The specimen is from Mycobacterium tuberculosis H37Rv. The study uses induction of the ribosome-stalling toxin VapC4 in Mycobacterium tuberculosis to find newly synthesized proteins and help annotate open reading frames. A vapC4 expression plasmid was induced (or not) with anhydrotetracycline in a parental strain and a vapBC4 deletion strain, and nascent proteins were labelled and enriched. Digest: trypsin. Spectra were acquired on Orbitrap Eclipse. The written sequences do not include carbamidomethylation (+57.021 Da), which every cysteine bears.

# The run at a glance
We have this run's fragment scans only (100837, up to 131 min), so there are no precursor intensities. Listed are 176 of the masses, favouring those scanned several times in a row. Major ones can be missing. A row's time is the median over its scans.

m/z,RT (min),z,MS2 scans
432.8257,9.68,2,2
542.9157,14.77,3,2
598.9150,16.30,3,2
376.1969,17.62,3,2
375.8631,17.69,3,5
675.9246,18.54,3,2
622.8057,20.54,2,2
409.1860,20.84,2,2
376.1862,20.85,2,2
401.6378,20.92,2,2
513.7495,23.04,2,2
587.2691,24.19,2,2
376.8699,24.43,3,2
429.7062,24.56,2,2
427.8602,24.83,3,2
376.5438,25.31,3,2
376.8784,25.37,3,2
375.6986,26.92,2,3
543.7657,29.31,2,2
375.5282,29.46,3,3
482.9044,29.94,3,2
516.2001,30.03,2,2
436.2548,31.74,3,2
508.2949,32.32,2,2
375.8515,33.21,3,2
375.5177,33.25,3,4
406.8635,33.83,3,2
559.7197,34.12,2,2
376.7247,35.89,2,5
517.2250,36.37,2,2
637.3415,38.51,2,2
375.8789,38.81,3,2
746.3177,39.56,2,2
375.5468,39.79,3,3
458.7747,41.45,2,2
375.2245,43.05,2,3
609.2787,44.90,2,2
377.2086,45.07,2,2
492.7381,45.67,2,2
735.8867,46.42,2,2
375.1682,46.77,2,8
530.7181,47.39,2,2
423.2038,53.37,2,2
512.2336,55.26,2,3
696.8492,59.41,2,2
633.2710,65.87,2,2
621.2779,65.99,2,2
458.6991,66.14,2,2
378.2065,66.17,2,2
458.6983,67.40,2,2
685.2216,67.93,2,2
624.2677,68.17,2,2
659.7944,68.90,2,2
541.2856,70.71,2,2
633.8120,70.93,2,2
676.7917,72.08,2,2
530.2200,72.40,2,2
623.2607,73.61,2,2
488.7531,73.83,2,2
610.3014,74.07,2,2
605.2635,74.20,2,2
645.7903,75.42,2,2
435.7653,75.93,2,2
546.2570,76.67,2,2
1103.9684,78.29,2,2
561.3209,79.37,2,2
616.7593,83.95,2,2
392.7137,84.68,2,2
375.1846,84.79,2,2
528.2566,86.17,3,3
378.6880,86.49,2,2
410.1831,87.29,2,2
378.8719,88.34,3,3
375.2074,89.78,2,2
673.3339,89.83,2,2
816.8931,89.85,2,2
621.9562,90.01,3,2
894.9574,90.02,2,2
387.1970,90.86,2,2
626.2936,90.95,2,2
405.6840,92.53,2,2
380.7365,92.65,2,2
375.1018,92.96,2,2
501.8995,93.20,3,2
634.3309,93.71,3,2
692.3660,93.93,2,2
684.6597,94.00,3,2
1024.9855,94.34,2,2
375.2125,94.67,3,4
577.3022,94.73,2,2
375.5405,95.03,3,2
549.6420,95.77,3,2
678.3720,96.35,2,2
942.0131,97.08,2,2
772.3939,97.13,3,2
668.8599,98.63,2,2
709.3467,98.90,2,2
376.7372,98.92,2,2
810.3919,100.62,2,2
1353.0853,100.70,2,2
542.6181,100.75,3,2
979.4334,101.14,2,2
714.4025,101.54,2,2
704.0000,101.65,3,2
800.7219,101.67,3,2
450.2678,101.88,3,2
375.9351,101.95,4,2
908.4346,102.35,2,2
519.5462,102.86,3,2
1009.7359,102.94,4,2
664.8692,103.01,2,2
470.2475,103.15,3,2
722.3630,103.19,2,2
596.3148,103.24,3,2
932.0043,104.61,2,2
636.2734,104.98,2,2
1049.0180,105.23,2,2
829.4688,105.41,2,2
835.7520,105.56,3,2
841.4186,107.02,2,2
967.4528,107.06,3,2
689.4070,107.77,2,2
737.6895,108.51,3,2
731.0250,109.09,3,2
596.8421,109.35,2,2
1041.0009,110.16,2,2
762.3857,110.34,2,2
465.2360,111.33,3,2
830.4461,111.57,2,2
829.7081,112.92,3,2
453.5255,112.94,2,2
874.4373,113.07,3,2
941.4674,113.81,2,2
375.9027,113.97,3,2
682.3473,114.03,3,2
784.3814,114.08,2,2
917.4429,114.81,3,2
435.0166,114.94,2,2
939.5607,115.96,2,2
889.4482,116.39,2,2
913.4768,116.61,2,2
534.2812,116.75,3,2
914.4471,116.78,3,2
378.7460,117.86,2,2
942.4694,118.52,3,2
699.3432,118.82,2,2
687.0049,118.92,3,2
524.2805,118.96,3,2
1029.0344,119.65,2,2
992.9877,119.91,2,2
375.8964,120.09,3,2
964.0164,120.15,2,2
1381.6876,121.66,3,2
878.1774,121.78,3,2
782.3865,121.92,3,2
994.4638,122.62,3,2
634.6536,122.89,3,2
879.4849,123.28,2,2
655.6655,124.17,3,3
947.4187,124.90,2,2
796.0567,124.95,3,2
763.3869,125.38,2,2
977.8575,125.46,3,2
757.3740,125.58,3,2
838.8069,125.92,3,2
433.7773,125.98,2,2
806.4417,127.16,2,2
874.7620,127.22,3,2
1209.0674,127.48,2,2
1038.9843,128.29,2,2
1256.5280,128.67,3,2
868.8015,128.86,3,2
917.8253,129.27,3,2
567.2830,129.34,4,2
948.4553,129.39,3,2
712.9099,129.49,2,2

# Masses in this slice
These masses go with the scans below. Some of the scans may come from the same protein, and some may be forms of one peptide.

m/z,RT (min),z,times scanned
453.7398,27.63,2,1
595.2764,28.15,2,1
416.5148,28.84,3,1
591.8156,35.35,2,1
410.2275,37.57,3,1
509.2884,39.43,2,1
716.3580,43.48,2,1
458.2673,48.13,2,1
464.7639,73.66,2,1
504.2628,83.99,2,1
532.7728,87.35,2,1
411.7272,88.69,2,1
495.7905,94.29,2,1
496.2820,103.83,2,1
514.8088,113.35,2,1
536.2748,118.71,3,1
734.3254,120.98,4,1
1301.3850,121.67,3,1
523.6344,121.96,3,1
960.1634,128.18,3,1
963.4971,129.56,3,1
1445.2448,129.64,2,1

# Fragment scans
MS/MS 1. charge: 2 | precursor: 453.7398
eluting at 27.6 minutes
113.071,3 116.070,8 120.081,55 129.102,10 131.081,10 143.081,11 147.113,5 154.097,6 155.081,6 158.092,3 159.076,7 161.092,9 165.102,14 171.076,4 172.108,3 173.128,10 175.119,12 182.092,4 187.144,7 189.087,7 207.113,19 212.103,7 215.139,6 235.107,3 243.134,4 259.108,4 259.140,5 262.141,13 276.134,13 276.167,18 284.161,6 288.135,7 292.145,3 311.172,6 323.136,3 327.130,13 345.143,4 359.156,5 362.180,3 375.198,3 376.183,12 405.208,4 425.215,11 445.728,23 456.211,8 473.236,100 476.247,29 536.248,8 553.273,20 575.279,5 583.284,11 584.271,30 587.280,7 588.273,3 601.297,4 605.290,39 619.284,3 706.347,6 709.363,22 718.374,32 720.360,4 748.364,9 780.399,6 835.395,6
Matched peaks: none
Likeliest peptide: unknown
Seems to contain ions of: ASFQPNDK [z=2] - 147.113 = y1, 159.076 = b2, 262.141 = y2, 376.183 = y3, 473.236 = y4, 601.297 = y5, 748.364 = y6, 835.395 = y7

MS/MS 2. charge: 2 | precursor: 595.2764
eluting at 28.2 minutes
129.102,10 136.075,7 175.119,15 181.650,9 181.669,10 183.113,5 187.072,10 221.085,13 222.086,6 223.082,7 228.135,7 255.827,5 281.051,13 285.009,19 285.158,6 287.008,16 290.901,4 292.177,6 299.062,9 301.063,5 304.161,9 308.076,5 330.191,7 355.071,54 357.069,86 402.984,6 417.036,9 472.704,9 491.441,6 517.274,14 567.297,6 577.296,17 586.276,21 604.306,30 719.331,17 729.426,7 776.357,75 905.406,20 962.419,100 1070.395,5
Matched peaks: 175.119 = y1, 187.072 = int. GE, 228.135 = b3, 285.158 = b4, 304.161 = y2, 472.704 = y10-H2O++, 517.274 = y5, 586.276 = precursor-H2O++, 604.306 = y6, 719.331 = y7, 776.357 = y8, 905.406 = y9, 962.419 = y10
Likeliest peptide: AGVGEGDSGGVER
Confidence: very high, 99%

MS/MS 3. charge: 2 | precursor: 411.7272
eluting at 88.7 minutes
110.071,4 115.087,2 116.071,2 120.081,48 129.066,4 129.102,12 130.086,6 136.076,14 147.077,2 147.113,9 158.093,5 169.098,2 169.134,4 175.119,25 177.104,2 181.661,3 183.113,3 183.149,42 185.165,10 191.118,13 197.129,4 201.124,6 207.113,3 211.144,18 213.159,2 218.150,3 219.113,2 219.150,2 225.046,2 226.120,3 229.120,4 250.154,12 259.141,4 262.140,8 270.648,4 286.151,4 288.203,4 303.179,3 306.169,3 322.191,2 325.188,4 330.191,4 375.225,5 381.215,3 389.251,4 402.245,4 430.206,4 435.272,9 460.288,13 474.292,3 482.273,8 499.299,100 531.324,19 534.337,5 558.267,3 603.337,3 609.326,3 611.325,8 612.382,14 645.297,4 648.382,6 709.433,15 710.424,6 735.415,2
Matched peaks: 120.081 = F immonium, 158.093 = y1-NH3, 175.119 = y1, 259.141 = y2-NH3, 389.251 = y3, 460.288 = y4, 531.324 = y5, 735.415 = y7
Likeliest peptide: SGFAALTR
Confidence: very high, 99%
Another precursor seems to contribute: LPIPVQR [z=2] - 211.144 = b2, 303.179 = y2, 402.245 = y3, 499.299 = y4, 612.382 = y5, 709.433 = y6

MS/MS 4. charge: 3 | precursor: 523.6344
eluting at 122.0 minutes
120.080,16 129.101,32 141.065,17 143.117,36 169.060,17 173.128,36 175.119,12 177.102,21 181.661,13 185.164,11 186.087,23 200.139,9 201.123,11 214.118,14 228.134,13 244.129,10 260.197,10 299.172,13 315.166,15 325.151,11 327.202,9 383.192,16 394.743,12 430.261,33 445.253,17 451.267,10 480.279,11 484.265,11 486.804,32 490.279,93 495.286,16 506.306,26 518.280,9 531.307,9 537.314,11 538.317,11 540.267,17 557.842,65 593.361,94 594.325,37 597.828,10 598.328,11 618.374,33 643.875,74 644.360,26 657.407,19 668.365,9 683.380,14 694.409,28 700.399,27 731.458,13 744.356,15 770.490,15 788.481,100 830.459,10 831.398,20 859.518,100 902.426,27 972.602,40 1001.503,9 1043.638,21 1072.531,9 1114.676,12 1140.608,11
Matched peaks: 129.101 = y1-H2O, 143.117 = a2, 200.139 = a3, 228.134 = b3, 260.197 = y2, 299.172 = b4
Likeliest peptide: VAGAAQVDVGGPTALIK isolated at M+2
Confidence: very low, 30%

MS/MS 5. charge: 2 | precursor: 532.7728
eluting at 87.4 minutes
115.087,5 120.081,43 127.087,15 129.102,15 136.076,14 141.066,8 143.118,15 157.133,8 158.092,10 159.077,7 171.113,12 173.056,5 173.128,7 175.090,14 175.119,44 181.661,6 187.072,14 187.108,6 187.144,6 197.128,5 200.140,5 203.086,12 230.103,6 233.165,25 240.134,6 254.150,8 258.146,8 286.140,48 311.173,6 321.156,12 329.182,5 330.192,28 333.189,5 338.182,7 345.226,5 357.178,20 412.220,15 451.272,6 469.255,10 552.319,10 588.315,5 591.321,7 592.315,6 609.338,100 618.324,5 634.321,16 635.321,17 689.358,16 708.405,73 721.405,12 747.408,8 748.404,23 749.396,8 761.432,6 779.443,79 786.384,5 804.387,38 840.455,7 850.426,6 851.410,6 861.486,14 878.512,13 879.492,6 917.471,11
Matched peaks: 120.081 = F immonium, 158.092 = y1-NH3, 175.119 = y1, 233.165 = a2, 345.226 = y3, 588.315 = y5, 689.358 = y6, 786.384 = y7-H2O, 804.387 = y7, 917.471 = y8
Likeliest peptide: FLDTNEGLR
Confidence: very high, 99%
Another precursor seems to contribute: ADVAVGTLYR [z=2] - 187.072 = b2, 286.140 = b3, 338.182 = y2, 357.178 = b4, 552.319 = y4, 609.338 = y5, 708.405 = y6, 779.443 = y7, 878.512 = y8

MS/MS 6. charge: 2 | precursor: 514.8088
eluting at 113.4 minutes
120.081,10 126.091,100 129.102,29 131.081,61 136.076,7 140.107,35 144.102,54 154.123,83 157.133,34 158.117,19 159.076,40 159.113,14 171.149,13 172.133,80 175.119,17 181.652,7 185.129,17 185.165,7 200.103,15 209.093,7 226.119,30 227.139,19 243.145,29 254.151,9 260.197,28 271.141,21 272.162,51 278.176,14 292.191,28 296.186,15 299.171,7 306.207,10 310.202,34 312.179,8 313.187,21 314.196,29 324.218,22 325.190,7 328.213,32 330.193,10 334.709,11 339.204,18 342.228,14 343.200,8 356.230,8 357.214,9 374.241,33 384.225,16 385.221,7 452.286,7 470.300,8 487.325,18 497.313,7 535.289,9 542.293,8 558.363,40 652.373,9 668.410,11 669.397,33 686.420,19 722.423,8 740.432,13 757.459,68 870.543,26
Matched peaks: 131.081 = a2, 159.076 = b2, 254.151 = b3-H2O, 260.197 = y2, 271.141 = int. AQA, 272.162 = b3, 299.171 = int. ALN, 313.187 = int. LAQ, 325.190 = b4-H2O, 343.200 = b4, 356.230 = y3-H2O, 357.214 = y3-NH3, 374.241 = y3, 384.225 = int. ALAQ, 470.300 = y4-NH3, 487.325 = y4, 542.293 = b6, 558.363 = y5, 669.397 = y6-NH3, 686.420 = y6, 740.432 = y7-NH3, 757.459 = y7, 870.543 = y8
Likeliest peptide: SALAQALNKL
Confidence: very high, 99%

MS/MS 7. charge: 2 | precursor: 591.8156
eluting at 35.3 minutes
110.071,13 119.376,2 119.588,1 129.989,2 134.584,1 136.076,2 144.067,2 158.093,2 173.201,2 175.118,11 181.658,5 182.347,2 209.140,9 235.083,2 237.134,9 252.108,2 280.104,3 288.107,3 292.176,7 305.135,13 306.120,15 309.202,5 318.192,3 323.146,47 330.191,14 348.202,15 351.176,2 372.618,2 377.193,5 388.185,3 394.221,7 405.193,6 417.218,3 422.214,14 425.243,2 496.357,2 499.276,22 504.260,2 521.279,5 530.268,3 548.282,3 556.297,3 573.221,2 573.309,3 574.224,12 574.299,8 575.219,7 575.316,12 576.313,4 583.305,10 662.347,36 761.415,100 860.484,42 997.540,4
Matched peaks: 110.071 = H immonium, 158.093 = a2, 175.118 = y1, 209.140 = int. HV-CO, 237.134 = int. HV, 252.108 = int. NH, 305.135 = b3-H2O, 306.120 = b3-NH3, 323.146 = b3, 351.176 = int. NHV, 388.185 = y3-NH3, 394.221 = a4, 422.214 = b4, 499.276 = y9++, 504.260 = b5-NH3, 521.279 = b5, 556.297 = y10++, 575.316 = y5, 583.305 = precursor-NH3++, 662.347 = y6, 761.415 = y7, 860.484 = y8, 997.540 = y9
Likeliest peptide: ANHVVSGITER
Confidence: very high, 99%

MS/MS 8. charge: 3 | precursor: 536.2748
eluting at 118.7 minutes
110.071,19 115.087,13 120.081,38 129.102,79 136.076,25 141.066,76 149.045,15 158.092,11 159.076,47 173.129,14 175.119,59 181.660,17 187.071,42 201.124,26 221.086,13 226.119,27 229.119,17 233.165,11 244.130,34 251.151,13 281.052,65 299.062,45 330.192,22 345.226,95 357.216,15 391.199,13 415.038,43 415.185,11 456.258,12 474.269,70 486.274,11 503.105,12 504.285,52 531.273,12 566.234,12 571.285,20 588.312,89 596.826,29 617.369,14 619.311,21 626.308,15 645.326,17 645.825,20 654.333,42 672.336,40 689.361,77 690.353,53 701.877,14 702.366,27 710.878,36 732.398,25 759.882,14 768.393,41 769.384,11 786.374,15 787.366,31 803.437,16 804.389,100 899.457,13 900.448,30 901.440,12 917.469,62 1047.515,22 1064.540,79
Against scan 5, this peptide measures about 542.27 Da heavier. Shared peaks include that scan's y1, y3, y5, y6, y7 and y8.
Matched peaks: 120.081 = F immonium, 158.092 = y1-NH3, 159.076 = a2, 175.119 = y1, 187.071 = b2, 201.124 = int. DL-CO, 229.119 = int. DL, 244.130 = int. DK, 345.226 = y3, 357.216 = int. LDK, 391.199 = int. DKF, 415.185 = b4, 456.258 = y4-H2O, 474.269 = y4, 504.285 = int. LDKF, 571.285 = y5-NH3, 588.312 = y5, 596.826 = y10++, 645.326 = y11-H2O++, 645.825 = y11-NH3++, 654.333 = y11++, 672.336 = b6-H2O, 689.361 = y6, 690.353 = b6, 701.877 = y12-H2O++, 702.366 = y12-NH3++, 710.878 = y12++, 759.882 = y13-NH3++, 768.393 = y13++, 786.374 = y7-H2O, 787.366 = y7-NH3, 803.437 = b7, 804.389 = y7, 899.457 = y8-H2O, 900.448 = b8-H2O, 901.440 = b8-NH3, 917.469 = y8, 1047.515 = y9-NH3, 1064.540 = y9
Likeliest peptide: ADLDKFLDTNEGLR
Confidence: very high, 99%

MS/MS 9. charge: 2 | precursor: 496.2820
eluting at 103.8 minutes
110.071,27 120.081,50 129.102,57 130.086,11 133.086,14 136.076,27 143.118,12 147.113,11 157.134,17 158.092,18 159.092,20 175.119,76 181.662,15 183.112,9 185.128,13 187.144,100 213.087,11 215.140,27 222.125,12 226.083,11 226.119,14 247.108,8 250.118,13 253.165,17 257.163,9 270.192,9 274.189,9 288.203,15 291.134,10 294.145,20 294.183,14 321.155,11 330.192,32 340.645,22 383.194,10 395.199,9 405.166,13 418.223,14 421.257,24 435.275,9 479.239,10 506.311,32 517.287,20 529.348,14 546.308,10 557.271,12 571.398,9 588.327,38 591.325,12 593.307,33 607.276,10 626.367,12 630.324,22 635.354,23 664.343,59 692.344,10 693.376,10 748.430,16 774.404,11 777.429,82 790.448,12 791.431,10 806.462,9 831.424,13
Matched peaks: 120.081 = F immonium, 158.092 = y1-NH3, 175.119 = y1, 187.144 = a2, 215.140 = b2, 257.163 = y2-NH3, 274.189 = y2, 421.257 = y3, 593.307 = y5, 664.343 = y6, 777.429 = y7
Likeliest peptide: TLLAGDFVR
Confidence: very high, 99%

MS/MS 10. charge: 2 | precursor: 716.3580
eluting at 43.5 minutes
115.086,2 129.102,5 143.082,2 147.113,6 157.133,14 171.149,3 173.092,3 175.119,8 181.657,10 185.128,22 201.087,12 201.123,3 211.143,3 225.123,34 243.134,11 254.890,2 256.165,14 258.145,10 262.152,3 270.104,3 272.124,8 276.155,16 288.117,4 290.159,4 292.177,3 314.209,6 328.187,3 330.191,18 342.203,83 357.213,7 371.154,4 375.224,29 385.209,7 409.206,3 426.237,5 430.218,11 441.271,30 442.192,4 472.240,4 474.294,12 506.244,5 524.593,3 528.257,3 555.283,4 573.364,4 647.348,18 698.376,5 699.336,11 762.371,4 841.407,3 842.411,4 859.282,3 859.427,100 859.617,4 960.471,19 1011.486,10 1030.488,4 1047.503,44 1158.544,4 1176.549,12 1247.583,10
Matched peaks: 115.086 = int. AA-CO, 143.082 = int. AA, 157.133 = a2, 173.092 = int. AE-CO, 175.119 = y1, 185.128 = b2, 201.087 = int. AE, 201.123 = int. IS, 256.165 = b3, 258.145 = int. GIS, 262.152 = y2, 272.124 = int. AAE, 288.117 = int. AES, 357.213 = a4, 385.209 = b4, 430.218 = y8++, 472.240 = b5, 555.283 = b6-H2O, 647.348 = y6, 762.371 = y7, 841.407 = y8-H2O, 859.427 = y8, 960.471 = y9, 1030.488 = y10-NH3, 1047.503 = y10, 1158.544 = y11-H2O, 1176.549 = y11, 1247.583 = y12
Likeliest peptide: LAAESTPDTNGISR
Confidence: very high, 99%

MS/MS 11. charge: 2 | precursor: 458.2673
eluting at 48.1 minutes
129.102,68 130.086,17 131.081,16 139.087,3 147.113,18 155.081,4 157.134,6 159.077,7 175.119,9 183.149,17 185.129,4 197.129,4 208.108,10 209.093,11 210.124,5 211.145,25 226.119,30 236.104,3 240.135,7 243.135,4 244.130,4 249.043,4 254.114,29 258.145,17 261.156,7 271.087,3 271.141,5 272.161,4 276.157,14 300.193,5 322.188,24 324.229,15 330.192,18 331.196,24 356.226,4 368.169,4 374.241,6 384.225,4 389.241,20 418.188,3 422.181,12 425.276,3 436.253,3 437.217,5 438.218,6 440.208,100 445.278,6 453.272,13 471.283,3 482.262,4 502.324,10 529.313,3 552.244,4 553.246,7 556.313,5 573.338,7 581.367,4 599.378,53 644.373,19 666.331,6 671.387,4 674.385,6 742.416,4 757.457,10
Against scan 6, this peptide measures about 113.08 Da lighter. The peaks in common include that scan's b2 and b3. Shifted by that mass: scan 6's y2 to 147.113 (y1 here), y3 to 261.156 (y2 here), y4 to 374.241 (y3 here), y5 to 445.278 (y4 here), y6 to 573.338 (y5 here).
Matched peaks: 129.102 = y1-H2O, 130.086 = y1-NH3, 131.081 = a2, 147.113 = y1, 159.077 = b2, 244.130 = y2-NH3, 261.156 = y2, 272.161 = b3, 374.241 = y3, 445.278 = y4, 556.313 = y5-NH3, 573.338 = y5, 644.373 = y6, 757.457 = y7
Likeliest peptide: SALAQALNK
Confidence: very high, 99%

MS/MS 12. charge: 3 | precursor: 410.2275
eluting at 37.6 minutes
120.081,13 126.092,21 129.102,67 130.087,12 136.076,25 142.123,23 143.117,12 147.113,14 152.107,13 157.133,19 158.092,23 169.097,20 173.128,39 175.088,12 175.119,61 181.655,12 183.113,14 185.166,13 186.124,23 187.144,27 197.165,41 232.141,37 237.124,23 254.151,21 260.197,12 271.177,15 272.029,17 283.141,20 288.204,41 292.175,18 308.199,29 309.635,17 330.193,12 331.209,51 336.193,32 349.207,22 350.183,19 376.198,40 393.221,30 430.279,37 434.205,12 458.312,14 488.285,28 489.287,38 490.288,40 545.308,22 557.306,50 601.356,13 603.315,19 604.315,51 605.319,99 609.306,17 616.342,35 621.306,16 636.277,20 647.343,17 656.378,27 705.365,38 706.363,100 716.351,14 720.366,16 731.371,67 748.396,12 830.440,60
Matched peaks: 158.092 = y1-NH3, 175.119 = y1, 186.124 = a2, 232.141 = y2, 331.209 = y3, 430.279 = y4, 545.308 = y5, 616.342 = y6, 731.371 = y7, 830.440 = y8
Likeliest peptide: VNGKVDADVVGR
Confidence: very high, 99%

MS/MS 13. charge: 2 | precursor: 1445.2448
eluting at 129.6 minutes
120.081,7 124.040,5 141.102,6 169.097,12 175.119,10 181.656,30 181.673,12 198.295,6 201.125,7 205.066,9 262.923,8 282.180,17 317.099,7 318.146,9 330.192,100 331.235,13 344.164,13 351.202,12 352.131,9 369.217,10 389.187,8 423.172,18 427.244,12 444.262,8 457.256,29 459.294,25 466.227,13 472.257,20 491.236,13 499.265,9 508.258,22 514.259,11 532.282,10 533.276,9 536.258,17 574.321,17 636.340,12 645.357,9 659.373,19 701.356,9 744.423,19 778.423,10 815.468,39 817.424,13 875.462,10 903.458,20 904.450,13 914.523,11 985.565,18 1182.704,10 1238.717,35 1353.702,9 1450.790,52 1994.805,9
Matched peaks: 120.081 = F immonium, 201.125 = y2-NH3, 282.180 = int. PAL, 318.146 = b3, 331.235 = y3, 352.131 = int. GM[+15.9949]F, 423.172 = int. GM[+15.9949]FA, 459.294 = y5, 466.227 = int. PDGPV, 472.257 = b5-CH4SO, 508.258 = a5, 536.258 = b5, 574.321 = y6, 645.357 = int. PALSYL, 744.423 = y8, 815.468 = y9, 817.424 = b8, 904.450 = b9, 914.523 = y10, 985.565 = y11, 1238.717 = y14, 1450.790 = y16
Likeliest peptide: LGM[+15.9949]FAPALSYLEEPDGPVAVAAVDGALAK isolated at M+1
Confidence: high, 90%

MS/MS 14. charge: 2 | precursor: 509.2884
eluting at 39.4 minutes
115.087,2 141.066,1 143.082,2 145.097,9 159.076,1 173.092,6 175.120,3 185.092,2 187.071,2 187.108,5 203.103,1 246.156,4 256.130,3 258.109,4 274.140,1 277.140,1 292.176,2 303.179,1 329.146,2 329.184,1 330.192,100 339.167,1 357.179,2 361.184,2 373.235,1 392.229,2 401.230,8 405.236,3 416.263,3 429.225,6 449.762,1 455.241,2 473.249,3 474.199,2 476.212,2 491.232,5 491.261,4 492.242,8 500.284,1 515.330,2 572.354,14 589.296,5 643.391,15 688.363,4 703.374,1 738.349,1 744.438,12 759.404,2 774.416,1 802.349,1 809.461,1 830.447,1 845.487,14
Matched peaks: 145.097 = a2, 173.092 = b2, 175.120 = y1, 256.130 = b3-H2O, 274.140 = b3, 303.179 = y2, 329.184 = int. TAGV, 357.179 = b4-H2O, 416.263 = y3, 449.762 = y9-H2O++, 500.284 = precursor-H2O++, 515.330 = y4, 572.354 = y5, 643.391 = y6, 744.438 = y7, 845.487 = y8
Likeliest peptide: TATTAGVLQR
Confidence: very high, 99%
Another precursor seems to contribute: ADAAVIDDAR [z=2] - 187.071 = b2, 246.156 = y2, 258.109 = b3, 329.146 = b4, 361.184 = y3, 476.212 = y4, 589.296 = y5, 688.363 = y6, 759.404 = y7

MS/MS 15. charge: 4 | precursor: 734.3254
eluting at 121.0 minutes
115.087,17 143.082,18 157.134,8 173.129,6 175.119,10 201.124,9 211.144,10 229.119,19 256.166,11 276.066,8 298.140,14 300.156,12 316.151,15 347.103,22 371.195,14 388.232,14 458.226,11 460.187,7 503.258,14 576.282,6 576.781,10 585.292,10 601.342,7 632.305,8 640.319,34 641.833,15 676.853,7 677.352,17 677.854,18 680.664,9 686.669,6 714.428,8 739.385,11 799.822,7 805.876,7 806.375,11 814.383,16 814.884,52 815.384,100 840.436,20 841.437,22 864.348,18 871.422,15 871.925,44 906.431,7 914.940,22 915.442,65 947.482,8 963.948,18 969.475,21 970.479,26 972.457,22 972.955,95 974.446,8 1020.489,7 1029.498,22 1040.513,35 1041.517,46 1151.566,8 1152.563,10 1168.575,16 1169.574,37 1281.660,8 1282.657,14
Matched peaks: 175.119 = y1, 201.124 = a2, 229.119 = b2, 632.305 = y6, 799.822 = b15++, 864.348 = b16++, 947.482 = y9
Likeliest peptide: LDHSEHAGSGEFSDEELM[+15.9949]TITADDVGR
Confidence: low, 60%
Another precursor seems to contribute: AALDSLCDALQAETVHDNVR [z=3] - 143.082 = b2, 256.166 = b3, 371.195 = b4, 388.232 = y3, 458.226 = b5, 503.258 = y4, 640.319 = y5, 739.385 = y6, 840.436 = y7, 969.475 = y8, 1040.513 = y9, 1168.575 = y10, 1281.660 = y11

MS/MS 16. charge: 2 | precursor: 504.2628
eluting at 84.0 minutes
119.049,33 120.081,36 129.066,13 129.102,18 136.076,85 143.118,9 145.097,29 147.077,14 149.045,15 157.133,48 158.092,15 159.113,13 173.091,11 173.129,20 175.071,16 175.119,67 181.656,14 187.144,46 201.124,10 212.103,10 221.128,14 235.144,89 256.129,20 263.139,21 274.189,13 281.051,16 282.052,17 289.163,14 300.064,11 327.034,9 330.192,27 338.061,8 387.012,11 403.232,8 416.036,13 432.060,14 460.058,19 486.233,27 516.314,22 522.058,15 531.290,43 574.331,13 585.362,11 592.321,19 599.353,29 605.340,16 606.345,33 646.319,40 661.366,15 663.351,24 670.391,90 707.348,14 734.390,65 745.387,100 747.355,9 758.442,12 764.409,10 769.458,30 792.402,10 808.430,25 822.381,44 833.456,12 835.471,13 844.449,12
Matched peaks: 147.077 = a2, 158.092 = y1-NH3, 175.071 = b2, 175.119 = y1, 256.129 = b3-H2O, 403.232 = y3, 516.314 = y4, 599.353 = y5-CH4SO, 646.319 = y5-NH3, 663.351 = y5, 670.391 = y6-CH4SO, 734.390 = y6, 769.458 = y7-CH4SO, 833.456 = y7
Likeliest peptide: SSVAM[+15.9949]LVER
Confidence: low, 50%
Other candidates: SSVAM[+15.9949]ELVR, very low, 35%
The fragments do not clearly separate these candidates.

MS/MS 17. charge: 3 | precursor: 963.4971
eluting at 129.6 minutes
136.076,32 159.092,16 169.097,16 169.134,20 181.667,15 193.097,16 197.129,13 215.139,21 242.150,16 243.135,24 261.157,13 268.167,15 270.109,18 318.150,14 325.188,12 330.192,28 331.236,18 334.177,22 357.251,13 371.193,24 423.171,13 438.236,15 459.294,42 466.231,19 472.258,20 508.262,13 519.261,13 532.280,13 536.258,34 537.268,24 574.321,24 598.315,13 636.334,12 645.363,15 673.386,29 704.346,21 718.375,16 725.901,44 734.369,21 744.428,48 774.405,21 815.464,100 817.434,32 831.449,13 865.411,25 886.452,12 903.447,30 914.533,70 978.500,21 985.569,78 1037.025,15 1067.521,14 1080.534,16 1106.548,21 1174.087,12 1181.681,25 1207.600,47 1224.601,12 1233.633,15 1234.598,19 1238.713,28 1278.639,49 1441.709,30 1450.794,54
Matched peaks: 136.076 = Y immonium, 169.097 = int. AP, 169.134 = int. PV-CO, 197.129 = int. PV, 215.139 = int. LE-CO, 242.150 = int. AVA, 243.135 = int. LE, 268.167 = int. PVA, 270.109 = int. PDG, 318.150 = b3, 325.188 = int. GPVA, 331.236 = y3, 423.171 = int. GM[+15.9949]FA, 459.294 = y5, 466.231 = int. PDGPV, 472.258 = b5-CH4SO, 508.262 = a5, 532.280 = int. PALSY, 536.258 = b5, 537.268 = int. PDGPVA, 574.321 = y6, 645.363 = int. PALSYL, 673.386 = y7, 704.346 = b7, 725.901 = y16++, 744.428 = y8, 815.464 = y9, 817.434 = b8, 886.452 = b9-H2O, 914.533 = y10, 985.569 = y11, 1067.521 = b10, 1181.681 = y13, 1238.713 = y14, 1450.794 = y16
Likeliest peptide: LGM[+15.9949]FAPALSYLEEPDGPVAVAAVDGALAK
Confidence: very high, 99%
Another precursor seems to contribute: GYLANQENVMNPATWSGTGVVASHMTATEITNELNK [z=4] - 261.157 = y2, 334.177 = b3, 519.261 = b5, 718.375 = y6, 1233.633 = y11

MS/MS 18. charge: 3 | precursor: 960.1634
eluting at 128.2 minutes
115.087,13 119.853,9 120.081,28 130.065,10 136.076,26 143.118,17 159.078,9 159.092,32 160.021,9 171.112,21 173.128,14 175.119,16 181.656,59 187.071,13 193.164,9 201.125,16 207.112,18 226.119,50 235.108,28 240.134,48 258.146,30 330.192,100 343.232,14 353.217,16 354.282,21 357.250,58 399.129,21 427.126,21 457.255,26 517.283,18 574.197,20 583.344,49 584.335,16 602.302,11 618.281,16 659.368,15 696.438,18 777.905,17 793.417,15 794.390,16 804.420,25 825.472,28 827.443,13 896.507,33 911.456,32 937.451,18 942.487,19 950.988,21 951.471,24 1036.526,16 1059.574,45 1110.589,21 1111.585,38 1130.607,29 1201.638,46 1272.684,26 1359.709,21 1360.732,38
Matched peaks: 136.076 = Y immonium, 143.118 = a2, 159.092 = W immonium, 171.112 = b2, 240.134 = b3-H2O, 258.146 = b3, 353.217 = b4-H2O, 357.250 = y3, 583.344 = y5, 696.438 = y6, 825.472 = y7, 896.507 = y8, 1059.574 = y9, 1130.607 = y10, 1201.638 = y11, 1272.684 = y12
Likeliest peptide: AVSLPSYGGSTLWANTAAAYAELPEPLK isolated at M+1
Confidence: high, 90%

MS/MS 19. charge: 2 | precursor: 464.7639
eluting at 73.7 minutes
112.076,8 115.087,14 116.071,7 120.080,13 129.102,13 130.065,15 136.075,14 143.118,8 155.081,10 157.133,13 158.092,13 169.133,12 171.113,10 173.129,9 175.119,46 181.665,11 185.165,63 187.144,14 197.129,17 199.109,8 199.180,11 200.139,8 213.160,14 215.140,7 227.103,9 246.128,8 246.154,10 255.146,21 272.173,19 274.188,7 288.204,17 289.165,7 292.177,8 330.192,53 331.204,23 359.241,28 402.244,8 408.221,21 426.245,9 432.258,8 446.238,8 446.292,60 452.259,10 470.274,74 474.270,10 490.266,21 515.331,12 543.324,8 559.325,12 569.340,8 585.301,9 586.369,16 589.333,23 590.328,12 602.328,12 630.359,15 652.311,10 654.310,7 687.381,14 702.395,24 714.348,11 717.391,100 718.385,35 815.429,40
Matched peaks: 143.118 = a2, 158.092 = y1-NH3, 171.113 = b2, 175.119 = y1, 274.188 = y2, 331.204 = y3, 408.221 = y8++, 446.238 = y4, 559.325 = y5, 687.381 = y6, 815.429 = y8
Likeliest peptide: IGAQIDGVR
Confidence: very high, 99%

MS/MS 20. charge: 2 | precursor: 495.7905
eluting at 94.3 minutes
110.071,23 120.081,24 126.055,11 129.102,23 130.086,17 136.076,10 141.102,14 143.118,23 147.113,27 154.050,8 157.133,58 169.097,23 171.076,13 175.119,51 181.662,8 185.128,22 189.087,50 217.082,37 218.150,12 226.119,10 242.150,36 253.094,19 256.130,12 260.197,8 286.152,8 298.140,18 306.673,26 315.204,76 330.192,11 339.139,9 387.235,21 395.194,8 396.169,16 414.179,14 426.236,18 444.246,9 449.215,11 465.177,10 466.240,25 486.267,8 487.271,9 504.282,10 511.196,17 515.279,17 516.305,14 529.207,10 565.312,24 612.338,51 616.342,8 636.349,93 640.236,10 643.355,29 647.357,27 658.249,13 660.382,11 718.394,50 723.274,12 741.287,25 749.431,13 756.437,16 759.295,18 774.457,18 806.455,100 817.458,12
Matched peaks: 136.076 = Y immonium, 157.133 = a2, 175.119 = y1, 185.128 = b2, 242.150 = b3, 286.152 = y2-NH3, 449.215 = y3-NH3, 466.240 = y3, 565.312 = y4, 636.349 = y5, 749.431 = y6, 806.455 = y7
Likeliest peptide: ALGIAVYQR
Confidence: very high, 99%
Another precursor seems to contribute: EFHDETLPAEPAK [z=3] - 147.113 = y1, 218.150 = y2, 315.204 = y3, 414.179 = b3, 444.246 = y4, 515.279 = y5, 529.207 = b4, 612.338 = y6, 658.249 = b5, 759.295 = b6

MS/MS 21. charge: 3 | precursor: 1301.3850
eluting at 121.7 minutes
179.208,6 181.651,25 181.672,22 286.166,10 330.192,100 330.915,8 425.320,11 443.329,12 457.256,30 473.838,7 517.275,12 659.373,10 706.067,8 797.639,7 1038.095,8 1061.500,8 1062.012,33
Matched peaks: none
Likeliest peptide: unassigned

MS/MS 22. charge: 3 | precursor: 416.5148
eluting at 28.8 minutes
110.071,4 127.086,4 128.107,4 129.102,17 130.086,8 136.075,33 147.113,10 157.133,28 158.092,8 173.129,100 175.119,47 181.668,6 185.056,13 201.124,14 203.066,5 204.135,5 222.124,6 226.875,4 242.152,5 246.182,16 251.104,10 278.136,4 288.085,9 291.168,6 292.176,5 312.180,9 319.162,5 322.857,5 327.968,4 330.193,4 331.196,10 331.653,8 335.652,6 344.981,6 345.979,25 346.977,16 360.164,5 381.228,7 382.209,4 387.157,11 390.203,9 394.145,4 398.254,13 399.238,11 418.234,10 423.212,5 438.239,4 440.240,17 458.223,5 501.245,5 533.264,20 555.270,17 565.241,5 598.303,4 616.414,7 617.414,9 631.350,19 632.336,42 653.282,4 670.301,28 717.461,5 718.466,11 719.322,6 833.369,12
Matched peaks: 110.071 = H immonium, 136.075 = Y immonium, 157.133 = a2, 158.092 = y1-NH3, 175.119 = y1, 278.136 = y4++, 312.180 = y2, 335.652 = y5++, 423.212 = y3-NH3, 440.240 = y3, 555.270 = y4, 653.282 = y5-NH3, 670.301 = y5, 833.369 = y6
Likeliest peptide: AIDDYDDQHR
Confidence: very high, 99%

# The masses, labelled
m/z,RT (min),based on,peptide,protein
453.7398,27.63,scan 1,not assigned,-
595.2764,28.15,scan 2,AGVGEGDSGGVER,eccA3
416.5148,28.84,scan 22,AIDDYDDQHR,Rv3406
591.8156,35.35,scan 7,ANHVVSGITER,eccA3
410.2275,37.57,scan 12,VNGKVDADVVGR,eccA3
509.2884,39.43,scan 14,TATTAGVLQR,eccA3
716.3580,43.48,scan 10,LAAESTPDTNGISR,eccA3
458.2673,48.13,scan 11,SALAQALNK,rpsT
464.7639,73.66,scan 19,IGAQIDGVR,Rv3406
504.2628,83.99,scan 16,SSVAM[+15.9949]LVER (uncertain),"cysNC, if the peptide is right"
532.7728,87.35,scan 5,FLDTNEGLR,eccA3
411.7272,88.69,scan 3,SGFAALTR,eccA3
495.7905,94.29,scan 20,ALGIAVYQR,eccA3
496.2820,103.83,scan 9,TLLAGDFVR,Rv3406
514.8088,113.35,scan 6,SALAQALNKL,rpsT
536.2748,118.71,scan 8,ADLDKFLDTNEGLR,eccA3
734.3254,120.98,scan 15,LDHSEHAGSGEFSDEELM[+15.9949]TITADDVGR (uncertain),"eccA3, if the peptide is right"
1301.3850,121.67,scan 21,not assigned,-
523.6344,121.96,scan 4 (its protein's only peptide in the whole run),VAGAAQVDVGGPTALIK isolated at M+2 (only a guess),"mmpL11, if the peptide is right (rests on one peptide)"
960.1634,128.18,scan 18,AVSLPSYGGSTLWANTAAAYAELPEPLK isolated at M+1,Rv3406
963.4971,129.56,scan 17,LGM[+15.9949]FAPALSYLEEPDGPVAVAAVDGALAK,eccA3
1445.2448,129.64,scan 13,LGM[+15.9949]FAPALSYLEEPDGPVAVAAVDGALAK isolated at M+1,eccA3

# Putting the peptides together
- Scans 2, 3, 5, 7, 8, 10, 12, 13, 14, 17 and 20: 10 peptides of ESX-3 secretion system protein EccA3 (eccA3, P9WPI3). These scans cover residues 2-14, 29-40, 47-55, 66-73, 102-111, 160-170, 226-254, 490-503 and 550-563 of its 631 residues. Scan 15 may belong here too.
- Scans 6 and 11: 2 peptides of Small ribosomal subunit protein bS20 (rpsT, P9WH41). These scans cover residues 77-86 of its 86 residues.
- Scans 9, 18, 19 and 22: 4 peptides of Alpha-ketoglutarate-dependent sulfate ester dioxygenase (Rv3406, P9WKZ1). These scans cover residues 14-22, 115-142, 197-205 and 254-263 of its 295 residues.